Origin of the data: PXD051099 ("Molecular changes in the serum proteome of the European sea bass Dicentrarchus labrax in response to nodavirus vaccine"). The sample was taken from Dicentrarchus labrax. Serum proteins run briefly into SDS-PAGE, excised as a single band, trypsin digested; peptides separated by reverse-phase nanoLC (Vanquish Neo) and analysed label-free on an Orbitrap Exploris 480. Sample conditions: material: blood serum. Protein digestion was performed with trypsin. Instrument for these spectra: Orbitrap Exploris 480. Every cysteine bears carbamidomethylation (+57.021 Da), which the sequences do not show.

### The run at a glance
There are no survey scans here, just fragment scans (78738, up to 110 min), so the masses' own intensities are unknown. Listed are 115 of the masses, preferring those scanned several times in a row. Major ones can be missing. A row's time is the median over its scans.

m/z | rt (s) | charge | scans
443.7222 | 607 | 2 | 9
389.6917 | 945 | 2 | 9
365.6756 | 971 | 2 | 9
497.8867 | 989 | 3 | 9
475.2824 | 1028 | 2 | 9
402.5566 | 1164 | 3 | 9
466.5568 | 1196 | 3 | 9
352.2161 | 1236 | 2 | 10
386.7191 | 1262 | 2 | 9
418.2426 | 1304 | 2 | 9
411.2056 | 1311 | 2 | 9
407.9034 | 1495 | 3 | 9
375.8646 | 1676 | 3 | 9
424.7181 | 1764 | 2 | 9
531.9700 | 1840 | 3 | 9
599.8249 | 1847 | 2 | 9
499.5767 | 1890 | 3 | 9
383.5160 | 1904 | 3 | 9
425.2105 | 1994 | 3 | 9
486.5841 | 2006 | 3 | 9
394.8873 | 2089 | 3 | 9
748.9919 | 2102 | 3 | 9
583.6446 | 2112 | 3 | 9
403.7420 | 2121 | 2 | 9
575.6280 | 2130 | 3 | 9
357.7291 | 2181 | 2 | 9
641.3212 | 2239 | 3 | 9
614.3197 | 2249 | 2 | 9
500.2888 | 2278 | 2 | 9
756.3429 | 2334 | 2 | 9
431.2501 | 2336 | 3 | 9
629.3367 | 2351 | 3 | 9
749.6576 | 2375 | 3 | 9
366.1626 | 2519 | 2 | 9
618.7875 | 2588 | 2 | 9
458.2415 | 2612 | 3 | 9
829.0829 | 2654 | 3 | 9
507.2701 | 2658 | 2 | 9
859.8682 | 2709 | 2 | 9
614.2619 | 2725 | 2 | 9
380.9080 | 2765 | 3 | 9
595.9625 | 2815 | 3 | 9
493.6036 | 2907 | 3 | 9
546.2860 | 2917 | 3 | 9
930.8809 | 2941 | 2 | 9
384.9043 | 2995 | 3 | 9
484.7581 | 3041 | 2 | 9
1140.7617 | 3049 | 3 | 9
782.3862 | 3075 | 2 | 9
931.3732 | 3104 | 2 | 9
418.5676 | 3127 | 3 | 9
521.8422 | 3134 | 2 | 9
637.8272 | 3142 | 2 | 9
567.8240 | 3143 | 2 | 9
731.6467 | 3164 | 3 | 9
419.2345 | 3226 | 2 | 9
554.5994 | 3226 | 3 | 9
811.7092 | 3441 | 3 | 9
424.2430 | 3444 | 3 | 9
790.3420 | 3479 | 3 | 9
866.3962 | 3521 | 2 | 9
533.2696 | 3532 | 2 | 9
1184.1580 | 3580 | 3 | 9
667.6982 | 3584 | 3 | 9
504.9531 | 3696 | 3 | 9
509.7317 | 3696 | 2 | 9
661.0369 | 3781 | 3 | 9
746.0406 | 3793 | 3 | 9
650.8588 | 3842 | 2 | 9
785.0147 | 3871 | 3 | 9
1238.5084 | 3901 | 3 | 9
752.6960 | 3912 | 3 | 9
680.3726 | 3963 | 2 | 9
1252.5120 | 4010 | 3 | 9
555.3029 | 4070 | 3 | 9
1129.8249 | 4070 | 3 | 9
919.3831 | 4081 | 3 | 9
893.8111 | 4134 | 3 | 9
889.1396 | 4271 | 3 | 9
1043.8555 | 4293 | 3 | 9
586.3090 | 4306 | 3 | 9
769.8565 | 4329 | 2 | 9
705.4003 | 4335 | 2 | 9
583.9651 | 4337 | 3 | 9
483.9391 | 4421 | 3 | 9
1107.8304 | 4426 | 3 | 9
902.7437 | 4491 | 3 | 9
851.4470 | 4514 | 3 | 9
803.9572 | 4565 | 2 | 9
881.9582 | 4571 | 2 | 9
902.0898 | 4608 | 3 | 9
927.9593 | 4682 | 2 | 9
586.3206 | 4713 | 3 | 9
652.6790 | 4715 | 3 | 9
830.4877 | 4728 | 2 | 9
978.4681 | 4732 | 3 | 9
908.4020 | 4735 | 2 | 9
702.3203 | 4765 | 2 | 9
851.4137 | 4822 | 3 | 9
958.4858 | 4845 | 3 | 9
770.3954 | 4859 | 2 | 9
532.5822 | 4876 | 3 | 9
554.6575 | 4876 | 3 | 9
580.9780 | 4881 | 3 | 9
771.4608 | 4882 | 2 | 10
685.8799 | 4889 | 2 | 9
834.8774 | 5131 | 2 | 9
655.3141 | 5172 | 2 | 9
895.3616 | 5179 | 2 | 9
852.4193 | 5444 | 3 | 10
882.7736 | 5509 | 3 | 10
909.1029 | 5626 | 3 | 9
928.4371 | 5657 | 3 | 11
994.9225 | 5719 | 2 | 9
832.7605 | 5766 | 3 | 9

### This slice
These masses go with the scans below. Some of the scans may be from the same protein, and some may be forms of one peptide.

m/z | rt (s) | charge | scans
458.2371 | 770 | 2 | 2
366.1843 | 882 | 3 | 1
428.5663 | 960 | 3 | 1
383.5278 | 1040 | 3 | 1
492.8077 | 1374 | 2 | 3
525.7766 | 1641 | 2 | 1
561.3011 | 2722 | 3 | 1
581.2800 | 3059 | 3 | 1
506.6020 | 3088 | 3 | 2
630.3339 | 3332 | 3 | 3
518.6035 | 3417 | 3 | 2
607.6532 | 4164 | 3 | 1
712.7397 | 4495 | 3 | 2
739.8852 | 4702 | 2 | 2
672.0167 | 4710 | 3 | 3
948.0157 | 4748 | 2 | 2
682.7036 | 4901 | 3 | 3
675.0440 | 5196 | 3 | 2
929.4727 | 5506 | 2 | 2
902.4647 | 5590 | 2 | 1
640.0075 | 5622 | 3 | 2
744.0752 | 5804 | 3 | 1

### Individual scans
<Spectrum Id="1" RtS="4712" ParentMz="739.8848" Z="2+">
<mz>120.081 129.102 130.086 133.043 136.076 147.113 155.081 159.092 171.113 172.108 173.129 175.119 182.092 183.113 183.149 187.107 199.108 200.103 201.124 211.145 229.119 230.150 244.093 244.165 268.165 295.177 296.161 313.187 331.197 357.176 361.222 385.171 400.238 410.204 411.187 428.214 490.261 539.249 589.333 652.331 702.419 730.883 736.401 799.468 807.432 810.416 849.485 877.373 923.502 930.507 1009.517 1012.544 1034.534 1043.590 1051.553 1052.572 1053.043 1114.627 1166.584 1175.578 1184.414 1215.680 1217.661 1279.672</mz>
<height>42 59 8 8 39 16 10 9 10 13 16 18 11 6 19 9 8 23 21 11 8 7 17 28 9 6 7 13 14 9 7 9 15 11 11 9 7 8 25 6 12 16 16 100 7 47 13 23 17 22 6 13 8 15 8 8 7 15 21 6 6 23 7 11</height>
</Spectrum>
Call: QAIDQIAGGFFSPK
Estimated confidence: secure, 99%
Identified fragments:
147.113  y1
244.165  y2
331.197  y3
810.416  y8
923.502  y9
1051.553  y10
1166.584  y11
1279.672  y12
200.103  b2
313.187  b3
428.214  b4
129.102  y1-H2O
130.086  y1-NH3
1034.534  y10-NH3
182.092  b2-H2O
295.177  b3-H2O
296.161  b3-NH3
410.204  b4-H2O
411.187  b4-NH3
539.249  b5-NH3
652.331  b6-NH3
172.108  a2
730.883  p-H2O 2+
357.176  internal-IDQ
120.081  Imm-F
Probably co-isolated: ISTNVEETKTALMPIVESVR, 3+, precursor 739.73. Ions: y1 175.119, b2 201.124, y3 361.222, y4 490.261, y5 589.333, y6 702.419, y7 799.468, y8 930.507, y9 1043.590, y10 1114.627, y11 1215.680

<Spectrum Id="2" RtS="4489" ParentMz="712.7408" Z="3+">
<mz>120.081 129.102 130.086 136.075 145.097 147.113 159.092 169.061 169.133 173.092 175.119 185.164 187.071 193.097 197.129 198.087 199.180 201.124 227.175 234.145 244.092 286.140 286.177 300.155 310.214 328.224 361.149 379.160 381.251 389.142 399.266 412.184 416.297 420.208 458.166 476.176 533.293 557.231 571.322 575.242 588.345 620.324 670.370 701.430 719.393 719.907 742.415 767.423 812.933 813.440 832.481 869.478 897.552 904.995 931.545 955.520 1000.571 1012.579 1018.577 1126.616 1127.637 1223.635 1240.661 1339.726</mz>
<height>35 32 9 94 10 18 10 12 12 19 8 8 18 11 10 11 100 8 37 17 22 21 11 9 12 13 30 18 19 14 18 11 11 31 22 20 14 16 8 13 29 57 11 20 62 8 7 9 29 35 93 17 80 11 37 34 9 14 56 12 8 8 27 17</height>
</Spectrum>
Call: LITAIGEVVNNDPVIGDRLK
Estimated confidence: secure, 99%
Identified fragments:
147.113  y1
416.297  y3
588.345  y5
701.430  y6
897.552  y8
1012.579  y9
1126.616  y10
1240.661  y11
1339.726  y12
670.370  y12 2+
719.907  y13 2+
812.933  y15 2+
869.478  y16 2+
904.995  y17 2+
955.520  y18 2+
227.175  b2
328.224  b3
129.102  y1-H2O
130.086  y1-NH3
571.322  y5-NH3
1223.635  y11-NH3
310.214  b3-H2O
381.251  b4-H2O
199.180  a2
286.140  internal-GEV
286.177  internal-ITA
300.155  internal-IGE
813.440  y15 2+ iso1
Probably co-isolated: EGGYSVIVSIGESK, 2+, precursor 712.87. Ions: b2 187.071, y2 234.145, b3 244.092, y4 420.208, y5 533.293, y6 620.324, y7 719.393, y8 832.481, y9 931.545, y10 1018.577

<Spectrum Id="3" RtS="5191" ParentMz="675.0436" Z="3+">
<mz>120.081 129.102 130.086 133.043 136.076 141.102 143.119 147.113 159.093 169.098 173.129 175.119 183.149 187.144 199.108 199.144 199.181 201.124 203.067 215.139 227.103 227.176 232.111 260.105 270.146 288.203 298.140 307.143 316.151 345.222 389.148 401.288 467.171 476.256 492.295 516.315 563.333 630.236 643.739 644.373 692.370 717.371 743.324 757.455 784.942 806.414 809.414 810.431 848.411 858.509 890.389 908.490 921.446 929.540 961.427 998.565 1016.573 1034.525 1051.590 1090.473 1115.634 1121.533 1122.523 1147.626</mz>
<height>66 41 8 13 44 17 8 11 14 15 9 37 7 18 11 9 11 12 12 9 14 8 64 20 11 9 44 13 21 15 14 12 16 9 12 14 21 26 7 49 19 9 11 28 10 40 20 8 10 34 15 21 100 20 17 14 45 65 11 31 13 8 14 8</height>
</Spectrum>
Call: LKQEYFVVSATLQDIIR
Estimated confidence: secure, 99%
Identified fragments:
175.119  y1
288.203  y2
401.288  y3
516.315  y4
644.373  y5
757.455  y6
858.509  y7
929.540  y8
1016.573  y9
1115.634  y10
809.414  b6
908.490  b7
998.565  y9-H2O
1147.626  b10-H2O
120.081  Imm-F
136.076  Imm-Y

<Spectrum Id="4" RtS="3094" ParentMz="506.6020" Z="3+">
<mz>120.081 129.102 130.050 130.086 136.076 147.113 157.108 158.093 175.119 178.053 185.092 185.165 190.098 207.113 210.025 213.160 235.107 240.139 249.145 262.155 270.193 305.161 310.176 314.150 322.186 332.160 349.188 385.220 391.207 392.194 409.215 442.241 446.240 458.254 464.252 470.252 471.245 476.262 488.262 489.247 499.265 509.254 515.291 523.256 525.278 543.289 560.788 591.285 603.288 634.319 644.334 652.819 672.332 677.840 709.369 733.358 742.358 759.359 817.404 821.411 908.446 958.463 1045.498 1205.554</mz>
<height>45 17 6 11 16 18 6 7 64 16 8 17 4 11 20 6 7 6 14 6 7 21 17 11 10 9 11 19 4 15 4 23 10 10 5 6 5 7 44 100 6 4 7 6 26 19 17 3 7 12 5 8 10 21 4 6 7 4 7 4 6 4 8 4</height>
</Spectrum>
Call: VLVDEEKLEWEK as its M+1 isotope
Estimated confidence: favoured, 75%
Identified fragments:
147.113  y1
591.285  y4
1205.554  y9
603.288  y9 2+
652.819  y10 2+
709.369  y11 2+
213.160  b2
129.102  y1-H2O
130.086  y1-NH3
185.165  a2

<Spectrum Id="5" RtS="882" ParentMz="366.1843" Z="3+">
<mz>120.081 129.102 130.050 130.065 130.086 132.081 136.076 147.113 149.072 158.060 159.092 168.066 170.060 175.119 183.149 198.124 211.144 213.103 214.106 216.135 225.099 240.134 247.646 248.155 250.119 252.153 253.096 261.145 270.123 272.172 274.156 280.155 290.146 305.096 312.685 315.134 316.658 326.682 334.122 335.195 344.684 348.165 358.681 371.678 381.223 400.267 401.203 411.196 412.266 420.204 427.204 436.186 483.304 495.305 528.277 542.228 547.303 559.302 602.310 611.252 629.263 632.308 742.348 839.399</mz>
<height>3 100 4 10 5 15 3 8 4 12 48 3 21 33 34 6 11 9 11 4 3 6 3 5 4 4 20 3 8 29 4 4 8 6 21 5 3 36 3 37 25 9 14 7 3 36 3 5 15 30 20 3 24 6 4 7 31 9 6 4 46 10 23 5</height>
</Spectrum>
Call: (+42.01)-SKPLSDHDR
Estimated confidence: probable, 95%
Other candidates: SK(+42.01)PLSDHDR (outside chance, 5%)
The site of the modification is ambiguous.
Identified fragments (first sequence):
175.119  y1
290.146  y2
427.204  y3
214.106  y3 2+
542.228  y4
629.263  y5
315.134  y5 2+
742.348  y6
371.678  y6 2+
839.399  y7
420.204  y7 2+
130.050  b1
611.252  y5-H2O
411.196  y7-H2O 2+
240.134  b2-H2O

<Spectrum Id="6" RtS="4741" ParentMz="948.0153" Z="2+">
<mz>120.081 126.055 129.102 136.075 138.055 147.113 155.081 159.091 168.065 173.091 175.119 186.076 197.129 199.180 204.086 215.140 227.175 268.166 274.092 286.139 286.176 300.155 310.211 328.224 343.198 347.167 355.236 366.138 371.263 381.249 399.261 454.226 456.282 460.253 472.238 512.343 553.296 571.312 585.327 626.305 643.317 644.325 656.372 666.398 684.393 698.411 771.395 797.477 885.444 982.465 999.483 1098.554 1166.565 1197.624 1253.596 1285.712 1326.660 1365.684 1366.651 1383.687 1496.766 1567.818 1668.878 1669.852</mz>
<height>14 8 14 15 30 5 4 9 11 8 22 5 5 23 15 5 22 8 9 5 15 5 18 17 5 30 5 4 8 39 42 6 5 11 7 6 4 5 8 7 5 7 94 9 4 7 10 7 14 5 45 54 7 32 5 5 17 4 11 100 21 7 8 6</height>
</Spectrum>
Relative to scan 2, the neutral mass is about 241.18 Da lighter. The peaks in common include scan 2's b2 and b3. Moved by the same mass: scan 2's y3 to 175.119 (y1 here), y5 to 347.167 (y3 here), y6 to 460.253 (y4 here), y8 to 656.372 (y6 here), y9 to 771.395 (y7 here).
Call: LITAIGEVVNNDPVIGDR
Estimated confidence: secure, 99%
Identified fragments:
175.119  y1
347.167  y3
460.253  y4
656.372  y6
771.395  y7
885.444  y8
999.483  y9
1098.554  y10
1197.624  y11
1326.660  y12
1383.687  y13
1496.766  y14
1567.818  y15
227.175  b2
328.224  b3
399.261  b4
512.343  b5
698.411  b7
797.477  b8
982.465  y9-NH3
1365.684  y13-H2O
1366.651  y13-NH3
310.211  b3-H2O
381.249  b4-H2O
199.180  a2
371.263  a4
155.081  internal-TA-H2O
173.091  internal-TA
197.129  internal-PV
215.140  internal-IT
268.166  internal-ITA-H2O
286.139  internal-GEV
286.176  internal-ITA
300.155  internal-IGE
343.198  internal-TAIG

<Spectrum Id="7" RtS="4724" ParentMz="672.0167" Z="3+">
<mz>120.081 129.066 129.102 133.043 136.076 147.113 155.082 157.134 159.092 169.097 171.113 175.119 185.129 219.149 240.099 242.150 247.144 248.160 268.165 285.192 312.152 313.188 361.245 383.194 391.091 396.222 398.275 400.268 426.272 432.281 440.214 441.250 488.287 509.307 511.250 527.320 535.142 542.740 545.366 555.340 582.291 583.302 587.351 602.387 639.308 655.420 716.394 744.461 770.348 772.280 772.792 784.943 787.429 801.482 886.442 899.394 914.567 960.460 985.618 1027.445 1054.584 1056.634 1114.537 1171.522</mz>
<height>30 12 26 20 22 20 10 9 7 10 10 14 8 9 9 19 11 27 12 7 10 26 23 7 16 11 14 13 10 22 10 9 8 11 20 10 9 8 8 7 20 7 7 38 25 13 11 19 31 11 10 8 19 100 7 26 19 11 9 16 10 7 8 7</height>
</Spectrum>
Call: RWLVMCNPGLAEVIAER
Estimated confidence: probable, 90%
Identified fragments:
175.119  y1
488.287  y4
587.351  y5
716.394  y6
787.429  y7
1054.584  y10
555.340  b4
960.460  b7
1114.537  b9
133.043  Imm-C(cam)
159.092  Imm-W

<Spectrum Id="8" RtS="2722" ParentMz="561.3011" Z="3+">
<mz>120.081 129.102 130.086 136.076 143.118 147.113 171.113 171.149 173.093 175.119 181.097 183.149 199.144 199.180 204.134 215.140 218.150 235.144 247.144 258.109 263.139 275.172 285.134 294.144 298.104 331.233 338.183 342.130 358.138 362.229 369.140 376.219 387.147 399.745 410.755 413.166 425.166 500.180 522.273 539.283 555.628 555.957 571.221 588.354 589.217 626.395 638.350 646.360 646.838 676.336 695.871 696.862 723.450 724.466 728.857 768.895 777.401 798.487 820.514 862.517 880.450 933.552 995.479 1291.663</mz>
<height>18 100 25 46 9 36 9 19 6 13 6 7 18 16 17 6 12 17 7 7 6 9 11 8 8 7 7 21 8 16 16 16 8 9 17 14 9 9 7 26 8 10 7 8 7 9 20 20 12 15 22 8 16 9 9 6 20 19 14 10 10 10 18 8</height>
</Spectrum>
Call: KYVNDEAFIRDIAK
Estimated confidence: secure, 99%
Identified fragments:
147.113  y1
218.150  y2
331.233  y3
862.517  y7
933.552  y8
1291.663  y11
695.871  y12 2+
777.401  y13 2+
676.336  b11 2+
129.102  y1-H2O
130.086  y1-NH3
768.895  y13-NH3 2+
555.628  p-NH3 3+
120.081  Imm-F
136.076  Imm-Y
555.957  p-NH3 3+ iso1

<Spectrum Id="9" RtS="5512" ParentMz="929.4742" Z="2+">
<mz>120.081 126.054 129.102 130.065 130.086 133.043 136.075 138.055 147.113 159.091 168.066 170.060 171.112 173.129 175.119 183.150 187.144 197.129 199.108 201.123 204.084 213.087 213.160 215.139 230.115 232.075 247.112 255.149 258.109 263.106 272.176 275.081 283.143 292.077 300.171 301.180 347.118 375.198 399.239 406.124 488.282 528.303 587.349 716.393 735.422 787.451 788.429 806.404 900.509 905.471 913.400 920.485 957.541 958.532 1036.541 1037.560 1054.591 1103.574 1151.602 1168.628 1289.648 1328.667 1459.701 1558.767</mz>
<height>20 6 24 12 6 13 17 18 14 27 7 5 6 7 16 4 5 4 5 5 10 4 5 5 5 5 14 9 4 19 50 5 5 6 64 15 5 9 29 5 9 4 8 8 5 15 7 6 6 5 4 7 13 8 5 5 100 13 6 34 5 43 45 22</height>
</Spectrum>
Compared with scan 7, the neutral mass is about 156.09 Da lighter. Recurring here: scan 7's y1, y4, y5, y6 and y10. Moved by the same mass: that scan's b4 to 399.239 (b3 here).
Call: WLVMCNPGLAEVIAER
Estimated confidence: secure, 99%
Identified fragments:
175.119  y1
375.198  y3
488.282  y4
587.349  y5
716.393  y6
900.509  y8
957.541  y9
1054.591  y10
1168.628  y11
1328.667  y12
1459.701  y13
1558.767  y14
300.171  b2
399.239  b3
1037.560  y10-NH3
1151.602  y11-NH3
272.176  a2
171.112  internal-GL
213.160  internal-LV
275.081  internal-CN
292.077  internal-MC
406.124  internal-MCN
133.043  Imm-C(cam)
159.091  Imm-W

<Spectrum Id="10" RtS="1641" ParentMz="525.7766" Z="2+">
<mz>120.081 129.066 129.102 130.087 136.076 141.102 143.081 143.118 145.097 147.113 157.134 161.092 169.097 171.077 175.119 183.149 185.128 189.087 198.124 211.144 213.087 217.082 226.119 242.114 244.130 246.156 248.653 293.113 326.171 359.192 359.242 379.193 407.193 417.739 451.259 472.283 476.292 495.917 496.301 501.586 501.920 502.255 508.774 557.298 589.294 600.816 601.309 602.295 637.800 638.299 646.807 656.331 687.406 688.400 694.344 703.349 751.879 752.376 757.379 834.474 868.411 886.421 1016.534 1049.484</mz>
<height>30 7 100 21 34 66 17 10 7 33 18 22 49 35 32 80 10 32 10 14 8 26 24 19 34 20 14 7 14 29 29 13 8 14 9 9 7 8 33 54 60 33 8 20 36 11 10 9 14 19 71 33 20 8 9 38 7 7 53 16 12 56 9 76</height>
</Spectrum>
Call: TDFSKLPDK
Estimated confidence: secure, 99%
Identified fragments:
147.113  y1
359.192  y3
472.283  y4
687.406  y6
834.474  y7
417.739  y7 2+
217.082  b2
129.102  y1-H2O
130.087  y1-NH3
244.130  y2-H2O
886.421  b8-H2O
189.087  a2
120.081  Imm-F
Probably co-isolated: APIDKYETCHLAR, 3+, precursor 525.26. Ions: b2 169.097, y1 175.119, y2 246.156, y3 359.242, y4 496.301, y5 656.331, y6 757.379, y8 1049.484

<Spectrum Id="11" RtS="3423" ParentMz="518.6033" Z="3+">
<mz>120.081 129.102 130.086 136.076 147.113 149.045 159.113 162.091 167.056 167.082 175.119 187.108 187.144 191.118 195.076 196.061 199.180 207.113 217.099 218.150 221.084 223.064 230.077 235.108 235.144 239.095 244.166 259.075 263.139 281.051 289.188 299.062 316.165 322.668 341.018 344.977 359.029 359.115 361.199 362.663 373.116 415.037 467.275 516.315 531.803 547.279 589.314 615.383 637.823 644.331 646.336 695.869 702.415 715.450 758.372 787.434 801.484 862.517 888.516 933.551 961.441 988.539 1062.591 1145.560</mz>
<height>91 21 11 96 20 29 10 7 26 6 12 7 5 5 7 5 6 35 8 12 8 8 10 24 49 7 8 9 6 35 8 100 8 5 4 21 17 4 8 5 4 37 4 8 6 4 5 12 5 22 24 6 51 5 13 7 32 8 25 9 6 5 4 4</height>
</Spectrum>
Compared with scan 8, the neutral mass is about 128.09 Da lighter. The peaks in common include scan 8's y1, y2, y7, y8 and y12 2+.
Call: YVNDEAFIRDIAK
Estimated confidence: secure, 99%
Identified fragments:
147.113  y1
218.150  y2
715.450  y6
862.517  y7
933.551  y8
467.275  y8 2+
1062.591  y9
531.803  y9 2+
589.314  y10 2+
646.336  y11 2+
695.869  y12 2+
263.139  b2
129.102  y1-H2O
130.086  y1-NH3
637.823  y11-NH3 2+
235.144  a2
120.081  Imm-F
136.076  Imm-Y
Probably co-isolated: FSVSVNIAAK, 2+, precursor 518.29. Ions: b2 235.108, y3 289.188, y5 516.315, y6 615.383, y7 702.415, y8 801.484, y9 888.516

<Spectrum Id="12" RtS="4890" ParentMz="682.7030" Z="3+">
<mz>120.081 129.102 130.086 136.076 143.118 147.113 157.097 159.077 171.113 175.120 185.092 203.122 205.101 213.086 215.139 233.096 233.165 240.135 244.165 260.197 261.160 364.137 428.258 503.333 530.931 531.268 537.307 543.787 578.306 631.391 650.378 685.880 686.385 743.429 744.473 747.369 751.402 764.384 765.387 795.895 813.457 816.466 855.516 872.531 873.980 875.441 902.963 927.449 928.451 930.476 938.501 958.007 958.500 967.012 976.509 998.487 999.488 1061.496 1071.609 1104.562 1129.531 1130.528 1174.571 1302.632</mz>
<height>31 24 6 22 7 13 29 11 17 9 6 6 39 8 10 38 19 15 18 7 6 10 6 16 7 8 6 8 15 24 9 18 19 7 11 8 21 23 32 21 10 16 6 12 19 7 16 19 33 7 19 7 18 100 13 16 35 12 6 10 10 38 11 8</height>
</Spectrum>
Call: IGEDFIRDLDQLQSLRK
Estimated confidence: secure, 99%
Identified fragments:
147.113  y1
503.333  y4
631.391  y5
744.473  y6
872.531  y7
686.385  y11 2+
816.466  y13 2+
873.980  y14 2+
938.501  y15 2+
967.012  y16 2+
171.113  b2
1174.571  b10
1302.632  b11
129.102  y1-H2O
130.086  y1-NH3
428.258  y7-NH3 2+
958.007  y16-H2O 2+
958.500  y16-NH3 2+
928.451  b8-H2O
143.118  a2
120.081  Imm-F
Probably co-isolated: TMMAYWANFAR, 2+, precursor 681.31. Ions: y1 175.120, b2 233.096, b3 364.137, y5 578.306, y6 764.384, y7 927.449, y8 998.487, y9 1129.531

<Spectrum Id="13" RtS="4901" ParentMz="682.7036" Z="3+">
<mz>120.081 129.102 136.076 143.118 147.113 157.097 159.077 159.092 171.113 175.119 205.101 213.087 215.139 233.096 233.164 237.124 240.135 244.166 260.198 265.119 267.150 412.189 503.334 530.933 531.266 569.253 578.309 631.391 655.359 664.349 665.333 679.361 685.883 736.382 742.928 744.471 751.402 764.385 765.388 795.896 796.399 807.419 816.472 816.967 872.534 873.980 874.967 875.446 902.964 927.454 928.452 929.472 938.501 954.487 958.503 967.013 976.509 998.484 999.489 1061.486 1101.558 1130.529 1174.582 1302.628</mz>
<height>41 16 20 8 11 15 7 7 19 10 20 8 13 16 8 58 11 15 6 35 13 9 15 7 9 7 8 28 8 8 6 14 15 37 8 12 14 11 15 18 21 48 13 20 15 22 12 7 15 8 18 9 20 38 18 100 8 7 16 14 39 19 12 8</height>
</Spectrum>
The same precursor as scan 12 and at about the same time. The peaks in common include scan 12's y4, y5, y6, y7, y13 2+, y14 2+, y15 2+ and y16 2+.
Call: IGEDFIRDLDQLQSLRK
Estimated confidence: secure, 99%
Identified fragments:
147.113  y1
503.334  y4
631.391  y5
744.471  y6
872.534  y7
742.928  y12 2+
816.472  y13 2+
873.980  y14 2+
938.501  y15 2+
967.013  y16 2+
171.113  b2
1174.582  b10
1302.628  b11
129.102  y1-H2O
958.503  y16-NH3 2+
928.452  b8-H2O
143.118  a2
120.081  Imm-F
816.967  y13 2+ iso1
Probably co-isolated: TYFFAGPIYMR, 2+, precursor 683.34. Ions: y1 175.119, b2 265.119, b3 412.189, y5 679.361, y6 736.382, y7 807.419, y8 954.487, y9 1101.558

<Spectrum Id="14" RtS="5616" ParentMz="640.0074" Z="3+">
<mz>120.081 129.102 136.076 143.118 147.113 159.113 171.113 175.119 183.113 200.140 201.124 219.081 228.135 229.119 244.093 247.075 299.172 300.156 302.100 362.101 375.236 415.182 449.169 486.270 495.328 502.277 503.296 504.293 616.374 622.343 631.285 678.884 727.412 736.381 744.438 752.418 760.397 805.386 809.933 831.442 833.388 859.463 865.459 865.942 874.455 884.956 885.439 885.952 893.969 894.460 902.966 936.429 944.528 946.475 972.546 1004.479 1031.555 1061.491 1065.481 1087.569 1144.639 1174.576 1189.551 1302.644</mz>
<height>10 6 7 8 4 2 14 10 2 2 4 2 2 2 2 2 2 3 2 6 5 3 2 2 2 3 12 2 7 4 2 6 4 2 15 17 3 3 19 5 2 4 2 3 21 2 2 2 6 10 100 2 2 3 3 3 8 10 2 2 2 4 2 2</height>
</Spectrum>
Relative to scan 12, this peptide measures about 128.09 Da lighter. The peaks in common include that scan's b2, b10 and b11. Shifted by that mass, divided by the ion's charge: scan 12's y4 to 375.236 (y3 here), y5 to 503.296 (y4 here), y6 to 616.374 (y5 here), y7 to 744.438 (y6 here), y11 2+ to 622.343 (y10 2+ here).
Call: IGEDFIRDLDQLQSLR
Estimated confidence: secure, 99%
Identified fragments:
175.119  y1
375.236  y3
503.296  y4
616.374  y5
744.438  y6
859.463  y7
972.546  y8
1087.569  y9
622.343  y10 2+
678.884  y11 2+
752.418  y12 2+
809.933  y13 2+
874.455  y14 2+
902.966  y15 2+
171.113  b2
300.156  b3
415.182  b4
831.442  b7
946.475  b8
1174.576  b10
1302.644  b11
486.270  y4-NH3
727.412  y6-NH3
865.942  y14-NH3 2+
893.969  y15-H2O 2+
894.460  y15-NH3 2+
143.118  a2
183.113  internal-SL-H2O
201.124  internal-SL
229.119  internal-DL
244.093  internal-DQ
302.100  internal-GED
449.169  internal-GEDF
120.081  Imm-F
Probably co-isolated: MDDLAGGLISLSELHAFK, 3+, precursor 639.66. Ions: y1 147.113, b2 247.075, b3 362.101, y4 502.277, y8 944.528, y9 1031.555, y10 1144.639

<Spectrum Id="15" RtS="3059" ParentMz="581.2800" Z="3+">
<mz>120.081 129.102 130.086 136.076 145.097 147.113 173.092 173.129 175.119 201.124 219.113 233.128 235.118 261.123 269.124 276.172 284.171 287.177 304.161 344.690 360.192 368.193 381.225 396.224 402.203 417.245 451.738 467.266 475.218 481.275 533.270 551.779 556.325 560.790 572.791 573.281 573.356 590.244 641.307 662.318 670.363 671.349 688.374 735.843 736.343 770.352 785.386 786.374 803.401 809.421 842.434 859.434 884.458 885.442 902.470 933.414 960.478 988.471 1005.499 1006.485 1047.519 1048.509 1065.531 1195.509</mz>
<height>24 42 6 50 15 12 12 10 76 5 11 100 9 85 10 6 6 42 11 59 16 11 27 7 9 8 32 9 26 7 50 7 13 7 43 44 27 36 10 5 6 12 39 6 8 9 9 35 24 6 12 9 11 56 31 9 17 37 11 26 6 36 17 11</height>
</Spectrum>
Call: ATVFKDFYEMEPHK
Estimated confidence: secure, 99%
Identified fragments:
147.113  y1
284.171  y2
381.225  y3
641.307  y5
770.352  y6
933.414  y7
1195.509  y9
735.843  y11 2+
173.092  b2
809.421  b7
129.102  y1-H2O
130.086  y1-NH3
145.097  a2
120.081  Imm-F
136.076  Imm-Y
736.343  y11 2+ iso1

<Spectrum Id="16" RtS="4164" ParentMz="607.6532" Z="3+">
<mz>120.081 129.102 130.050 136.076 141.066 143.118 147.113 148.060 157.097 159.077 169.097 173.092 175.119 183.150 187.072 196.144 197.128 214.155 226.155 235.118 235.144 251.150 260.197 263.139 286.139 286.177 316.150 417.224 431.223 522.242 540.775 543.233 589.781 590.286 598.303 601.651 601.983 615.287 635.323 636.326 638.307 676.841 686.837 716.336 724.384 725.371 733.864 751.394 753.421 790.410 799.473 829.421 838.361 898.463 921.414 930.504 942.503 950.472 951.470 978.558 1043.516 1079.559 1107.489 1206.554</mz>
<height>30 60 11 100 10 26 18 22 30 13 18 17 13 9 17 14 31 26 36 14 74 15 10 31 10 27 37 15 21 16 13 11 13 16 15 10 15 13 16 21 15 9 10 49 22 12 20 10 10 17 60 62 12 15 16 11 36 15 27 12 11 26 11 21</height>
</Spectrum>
Call: QLLNCLHIITYYNR
Estimated confidence: secure, 99%
Identified fragments:
175.119  y1
615.287  y4
716.336  y5
829.421  y6
942.503  y7
1079.559  y8
676.841  y10 2+
733.864  y11 2+
790.410  y12 2+
724.384  b6-H2O
725.371  b6-NH3
431.223  b7-H2O 2+
214.155  a2
601.651  p-H2O 3+
601.983  p-NH3 3+
136.076  Imm-Y

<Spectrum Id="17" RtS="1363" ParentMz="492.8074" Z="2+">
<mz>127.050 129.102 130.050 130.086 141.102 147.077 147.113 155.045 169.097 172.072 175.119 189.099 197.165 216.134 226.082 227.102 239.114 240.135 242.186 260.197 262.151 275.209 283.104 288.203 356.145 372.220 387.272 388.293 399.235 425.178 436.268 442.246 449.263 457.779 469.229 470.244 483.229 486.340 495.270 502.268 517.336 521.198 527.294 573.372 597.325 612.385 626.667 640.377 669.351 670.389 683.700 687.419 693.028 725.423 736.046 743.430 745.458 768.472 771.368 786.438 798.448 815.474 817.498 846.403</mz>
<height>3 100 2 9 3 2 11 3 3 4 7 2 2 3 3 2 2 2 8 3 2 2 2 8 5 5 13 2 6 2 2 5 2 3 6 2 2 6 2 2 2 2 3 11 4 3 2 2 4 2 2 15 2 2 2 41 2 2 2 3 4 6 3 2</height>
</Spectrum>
Call: EPEIKKIK
Estimated confidence: probable, 90%
Identified fragments:
147.113  y1
260.197  y2
388.293  y3
227.102  b2
356.145  b3
469.229  b4
597.325  b5
725.423  b6
129.102  y1-H2O
130.086  y1-NH3
242.186  y2-H2O
Probably co-isolated: GNQNSVVLR, 2+, precursor 493.77. Ions: b2 172.072, y1 175.119, y2 288.203, y3 387.272, y4 486.340, y5 573.372, y6 687.419, y7 815.474

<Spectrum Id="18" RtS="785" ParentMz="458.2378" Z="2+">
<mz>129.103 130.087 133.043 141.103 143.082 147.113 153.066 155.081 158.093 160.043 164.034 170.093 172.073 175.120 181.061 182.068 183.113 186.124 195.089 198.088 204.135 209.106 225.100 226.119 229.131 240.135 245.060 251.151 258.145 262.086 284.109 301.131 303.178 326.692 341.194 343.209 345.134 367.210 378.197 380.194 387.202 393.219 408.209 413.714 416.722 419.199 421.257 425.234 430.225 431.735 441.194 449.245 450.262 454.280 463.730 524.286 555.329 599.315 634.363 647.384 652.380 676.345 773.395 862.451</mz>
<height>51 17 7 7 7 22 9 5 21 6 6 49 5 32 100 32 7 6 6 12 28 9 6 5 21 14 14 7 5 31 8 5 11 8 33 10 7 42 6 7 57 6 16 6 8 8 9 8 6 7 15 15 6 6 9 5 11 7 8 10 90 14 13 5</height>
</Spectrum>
Call: AAPGYHTAK
Estimated confidence: probable, 90%
Identified fragments:
147.113  y1
676.345  y6
773.395  y7
387.202  y7 2+
143.082  b2
240.135  b3
129.103  y1-H2O
130.087  y1-NH3
378.197  y7-H2O 2+
413.714  y8-H2O 2+
Probably co-isolated: NM(+15.99)PTIHGK, 2+, precursor 457.23. Ions: y2 204.135, b2 262.086, y3 341.194, y4 454.280, y5 555.329, y6 652.380

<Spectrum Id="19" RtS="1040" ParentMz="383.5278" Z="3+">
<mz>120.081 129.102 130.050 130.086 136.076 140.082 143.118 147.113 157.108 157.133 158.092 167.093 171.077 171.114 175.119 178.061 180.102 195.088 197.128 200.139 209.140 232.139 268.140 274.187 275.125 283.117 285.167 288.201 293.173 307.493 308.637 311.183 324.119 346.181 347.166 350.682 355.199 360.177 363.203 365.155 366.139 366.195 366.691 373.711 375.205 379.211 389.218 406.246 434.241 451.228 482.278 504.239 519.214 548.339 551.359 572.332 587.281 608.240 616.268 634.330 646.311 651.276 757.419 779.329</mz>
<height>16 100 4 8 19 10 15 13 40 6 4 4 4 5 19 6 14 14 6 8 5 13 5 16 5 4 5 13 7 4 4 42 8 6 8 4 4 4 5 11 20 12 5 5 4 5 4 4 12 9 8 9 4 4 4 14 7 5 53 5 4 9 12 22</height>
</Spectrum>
Call: VAAKYPGDN(+0.98)GR
Estimated confidence: secure, 98%
Identified fragments:
175.119  y1
232.139  y2
347.166  y3
519.214  y5
616.268  y6
308.637  y6 2+
779.329  y7
171.114  b2
157.108  y1-H2O
158.092  y1-NH3
143.118  a2
363.203  internal-AKY
389.218  internal-KYP
434.241  internal-AAKY
136.076  Imm-Y

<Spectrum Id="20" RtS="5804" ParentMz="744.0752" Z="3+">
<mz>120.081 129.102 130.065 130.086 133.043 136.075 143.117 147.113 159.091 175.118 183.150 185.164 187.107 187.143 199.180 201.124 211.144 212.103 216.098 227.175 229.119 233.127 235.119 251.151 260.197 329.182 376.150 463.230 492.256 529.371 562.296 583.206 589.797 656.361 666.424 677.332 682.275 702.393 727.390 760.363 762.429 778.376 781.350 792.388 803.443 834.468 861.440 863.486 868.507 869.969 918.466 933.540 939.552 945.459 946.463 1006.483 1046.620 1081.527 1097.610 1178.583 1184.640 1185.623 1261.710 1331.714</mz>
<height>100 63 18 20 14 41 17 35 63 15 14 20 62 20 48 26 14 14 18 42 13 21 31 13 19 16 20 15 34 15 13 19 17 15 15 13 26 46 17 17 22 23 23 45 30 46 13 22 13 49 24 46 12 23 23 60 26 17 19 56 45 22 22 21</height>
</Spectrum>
Call: LVDTQVVLALPYDTPIPGYR
Estimated confidence: secure, 99%
Identified fragments:
175.118  y1
492.256  y4
702.393  y6
803.443  y7
918.466  y8
1081.527  y9
1178.583  y10
589.797  y10 2+
656.361  b6
868.507  b8
939.552  b9
185.164  a2
136.075  Imm-Y

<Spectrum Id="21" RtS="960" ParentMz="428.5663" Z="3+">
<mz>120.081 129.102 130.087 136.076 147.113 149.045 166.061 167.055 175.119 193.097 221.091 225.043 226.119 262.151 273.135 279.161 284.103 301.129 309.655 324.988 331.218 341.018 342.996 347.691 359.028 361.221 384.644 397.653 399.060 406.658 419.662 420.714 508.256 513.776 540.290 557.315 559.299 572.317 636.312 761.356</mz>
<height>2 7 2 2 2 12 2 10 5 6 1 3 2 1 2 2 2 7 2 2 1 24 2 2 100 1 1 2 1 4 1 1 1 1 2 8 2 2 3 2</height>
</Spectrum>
Call: KEPNKQWTPR
Estimated confidence: probable, 90%
Identified fragments:
175.119  y1
559.299  y4
513.776  y8 2+
226.119  b4-H2O 2+

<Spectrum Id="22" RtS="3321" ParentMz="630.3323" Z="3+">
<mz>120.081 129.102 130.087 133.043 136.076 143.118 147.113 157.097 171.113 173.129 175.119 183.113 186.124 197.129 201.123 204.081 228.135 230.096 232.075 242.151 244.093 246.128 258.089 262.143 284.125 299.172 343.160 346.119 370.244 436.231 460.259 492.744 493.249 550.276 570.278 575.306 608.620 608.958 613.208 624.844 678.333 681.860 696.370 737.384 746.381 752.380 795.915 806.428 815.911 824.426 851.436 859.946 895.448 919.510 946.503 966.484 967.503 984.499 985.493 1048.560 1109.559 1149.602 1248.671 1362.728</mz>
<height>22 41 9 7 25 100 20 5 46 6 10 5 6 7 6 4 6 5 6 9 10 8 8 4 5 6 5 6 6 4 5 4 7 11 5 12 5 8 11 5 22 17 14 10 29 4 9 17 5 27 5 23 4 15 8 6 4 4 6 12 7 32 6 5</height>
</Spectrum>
Call: GLAGVENVTELKQNFNR
Estimated confidence: secure, 99%
Identified fragments:
175.119  y1
436.231  y3
550.276  y4
678.333  y5
806.428  y6
919.510  y7
460.259  y7 2+
1048.560  y8
1149.602  y9
575.306  y9 2+
1248.671  y10
624.844  y10 2+
681.860  y11 2+
746.381  y12 2+
795.915  y13 2+
824.426  y14 2+
859.946  y15 2+
171.113  b2
242.151  b3
299.172  b4
737.384  y12-H2O 2+
815.911  y14-NH3 2+
851.436  y15-NH3 2+
143.118  a2
129.102  internal-GV-CO
157.097  internal-GV
173.129  internal-VT-CO
183.113  internal-VT-H2O
201.123  internal-VT
228.135  internal-AGV
244.093  internal-EN
343.160  internal-VEN
370.244  internal-LKQ
120.081  Imm-F

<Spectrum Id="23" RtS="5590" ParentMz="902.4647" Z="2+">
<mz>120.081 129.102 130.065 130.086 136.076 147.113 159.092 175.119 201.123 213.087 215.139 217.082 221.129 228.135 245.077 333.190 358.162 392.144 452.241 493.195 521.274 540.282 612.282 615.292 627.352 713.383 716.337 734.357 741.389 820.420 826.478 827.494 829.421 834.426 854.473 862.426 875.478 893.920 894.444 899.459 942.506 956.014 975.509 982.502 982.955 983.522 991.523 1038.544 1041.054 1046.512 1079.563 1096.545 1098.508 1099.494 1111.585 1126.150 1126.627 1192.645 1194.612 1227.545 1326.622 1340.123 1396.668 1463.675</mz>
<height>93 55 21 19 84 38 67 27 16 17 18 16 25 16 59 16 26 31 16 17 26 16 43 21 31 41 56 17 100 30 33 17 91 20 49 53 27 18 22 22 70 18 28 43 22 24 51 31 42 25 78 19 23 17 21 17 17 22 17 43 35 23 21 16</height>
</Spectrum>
Compared with scan 16, the neutral mass is about 17.02 Da lighter. The peaks in common include scan 16's y1, y4, y5, y6, y7 and y8.
Call: (-17.03)-QLLNCLHIITYYNR
Estimated confidence: secure, 99%
Identified fragments:
175.119  y1
615.292  y4
716.337  y5
829.421  y6
942.506  y7
1079.563  y8
540.282  y8 2+
1192.645  y9
612.282  b5
862.426  b7
975.509  b8
834.426  a7
136.076  Imm-Y

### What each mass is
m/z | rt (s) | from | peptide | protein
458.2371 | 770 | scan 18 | AAPGYHTAK | Alpha-1,4 glucan phosphorylase (A0A8C4DXV1)
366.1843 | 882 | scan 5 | (+42.01)-SKPLSDHDR (site uncertain) | Alpha-1,4 glucan phosphorylase (A0A8C4DXV1)
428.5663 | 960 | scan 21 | KEPNKQWTPR | Alpha-1,4 glucan phosphorylase (A0A8C4DXV1)
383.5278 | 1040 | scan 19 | VAAKYPGDN(+0.98)GR | Alpha-1,4 glucan phosphorylase (A0A8C4DXV1)
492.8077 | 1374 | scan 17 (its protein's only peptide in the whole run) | EPEIKKIK | AIG1-type G domain-containing protein (A0A8C4DX72) (rests on one peptide)
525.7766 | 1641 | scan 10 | TDFSKLPDK | Alpha-1,4 glucan phosphorylase (A0A8C4DXV1)
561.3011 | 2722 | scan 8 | KYVNDEAFIRDIAK | Alpha-1,4 glucan phosphorylase (A0A8C4DXV1)
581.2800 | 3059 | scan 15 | ATVFKDFYEMEPHK | Alpha-1,4 glucan phosphorylase (A0A8C4DXV1)
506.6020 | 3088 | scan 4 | VLVDEEKLEWEK as its M+1 isotope (uncertain) | Alpha-1,4 glucan phosphorylase (A0A8C4DXV1), if the peptide is right
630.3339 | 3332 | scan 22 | GLAGVENVTELKQNFNR | Alpha-1,4 glucan phosphorylase (A0A8C4DXV1)
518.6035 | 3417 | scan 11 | YVNDEAFIRDIAK | Alpha-1,4 glucan phosphorylase (A0A8C4DXV1)
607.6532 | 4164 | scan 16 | QLLNCLHIITYYNR | Alpha-1,4 glucan phosphorylase (A0A8C4DXV1)
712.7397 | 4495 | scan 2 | LITAIGEVVNNDPVIGDRLK | Alpha-1,4 glucan phosphorylase (A0A8C4DXV1)
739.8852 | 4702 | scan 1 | QAIDQIAGGFFSPK | Alpha-1,4 glucan phosphorylase (A0A8C4DXV1)
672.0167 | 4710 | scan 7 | RWLVMCNPGLAEVIAER | Alpha-1,4 glucan phosphorylase (A0A8C4DXV1)
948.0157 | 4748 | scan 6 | LITAIGEVVNNDPVIGDR | Alpha-1,4 glucan phosphorylase (A0A8C4DXV1)
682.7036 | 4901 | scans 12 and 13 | IGEDFIRDLDQLQSLRK | Alpha-1,4 glucan phosphorylase (A0A8C4DXV1)
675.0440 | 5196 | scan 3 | LKQEYFVVSATLQDIIR | Alpha-1,4 glucan phosphorylase (A0A8C4DXV1)
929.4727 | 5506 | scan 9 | WLVMCNPGLAEVIAER | Alpha-1,4 glucan phosphorylase (A0A8C4DXV1)
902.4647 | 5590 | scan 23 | (-17.03)-QLLNCLHIITYYNR | Alpha-1,4 glucan phosphorylase (A0A8C4DXV1)
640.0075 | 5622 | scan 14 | IGEDFIRDLDQLQSLR | Alpha-1,4 glucan phosphorylase (A0A8C4DXV1)
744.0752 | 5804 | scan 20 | LVDTQVVLALPYDTPIPGYR | Alpha-1,4 glucan phosphorylase (A0A8C4DXV1)

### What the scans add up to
- Scans 1, 2, 3, 5, 6, 7, 8, 9, 10, 11, 12, 13, 14, 15, 16, 18, 19, 20, 21, 22 and 23: 19 peptides of Alpha-1,4 glucan phosphorylase (A0A8C4DXV1). These scans cover residues 2-10, 18-34, 220-239, 298-314, 329-337, 419-429, 470-483, 495-541, 581-594, 597-606, 614-622, 627-646 and 745-758 of its 846 residues. Scan 4 may belong here too.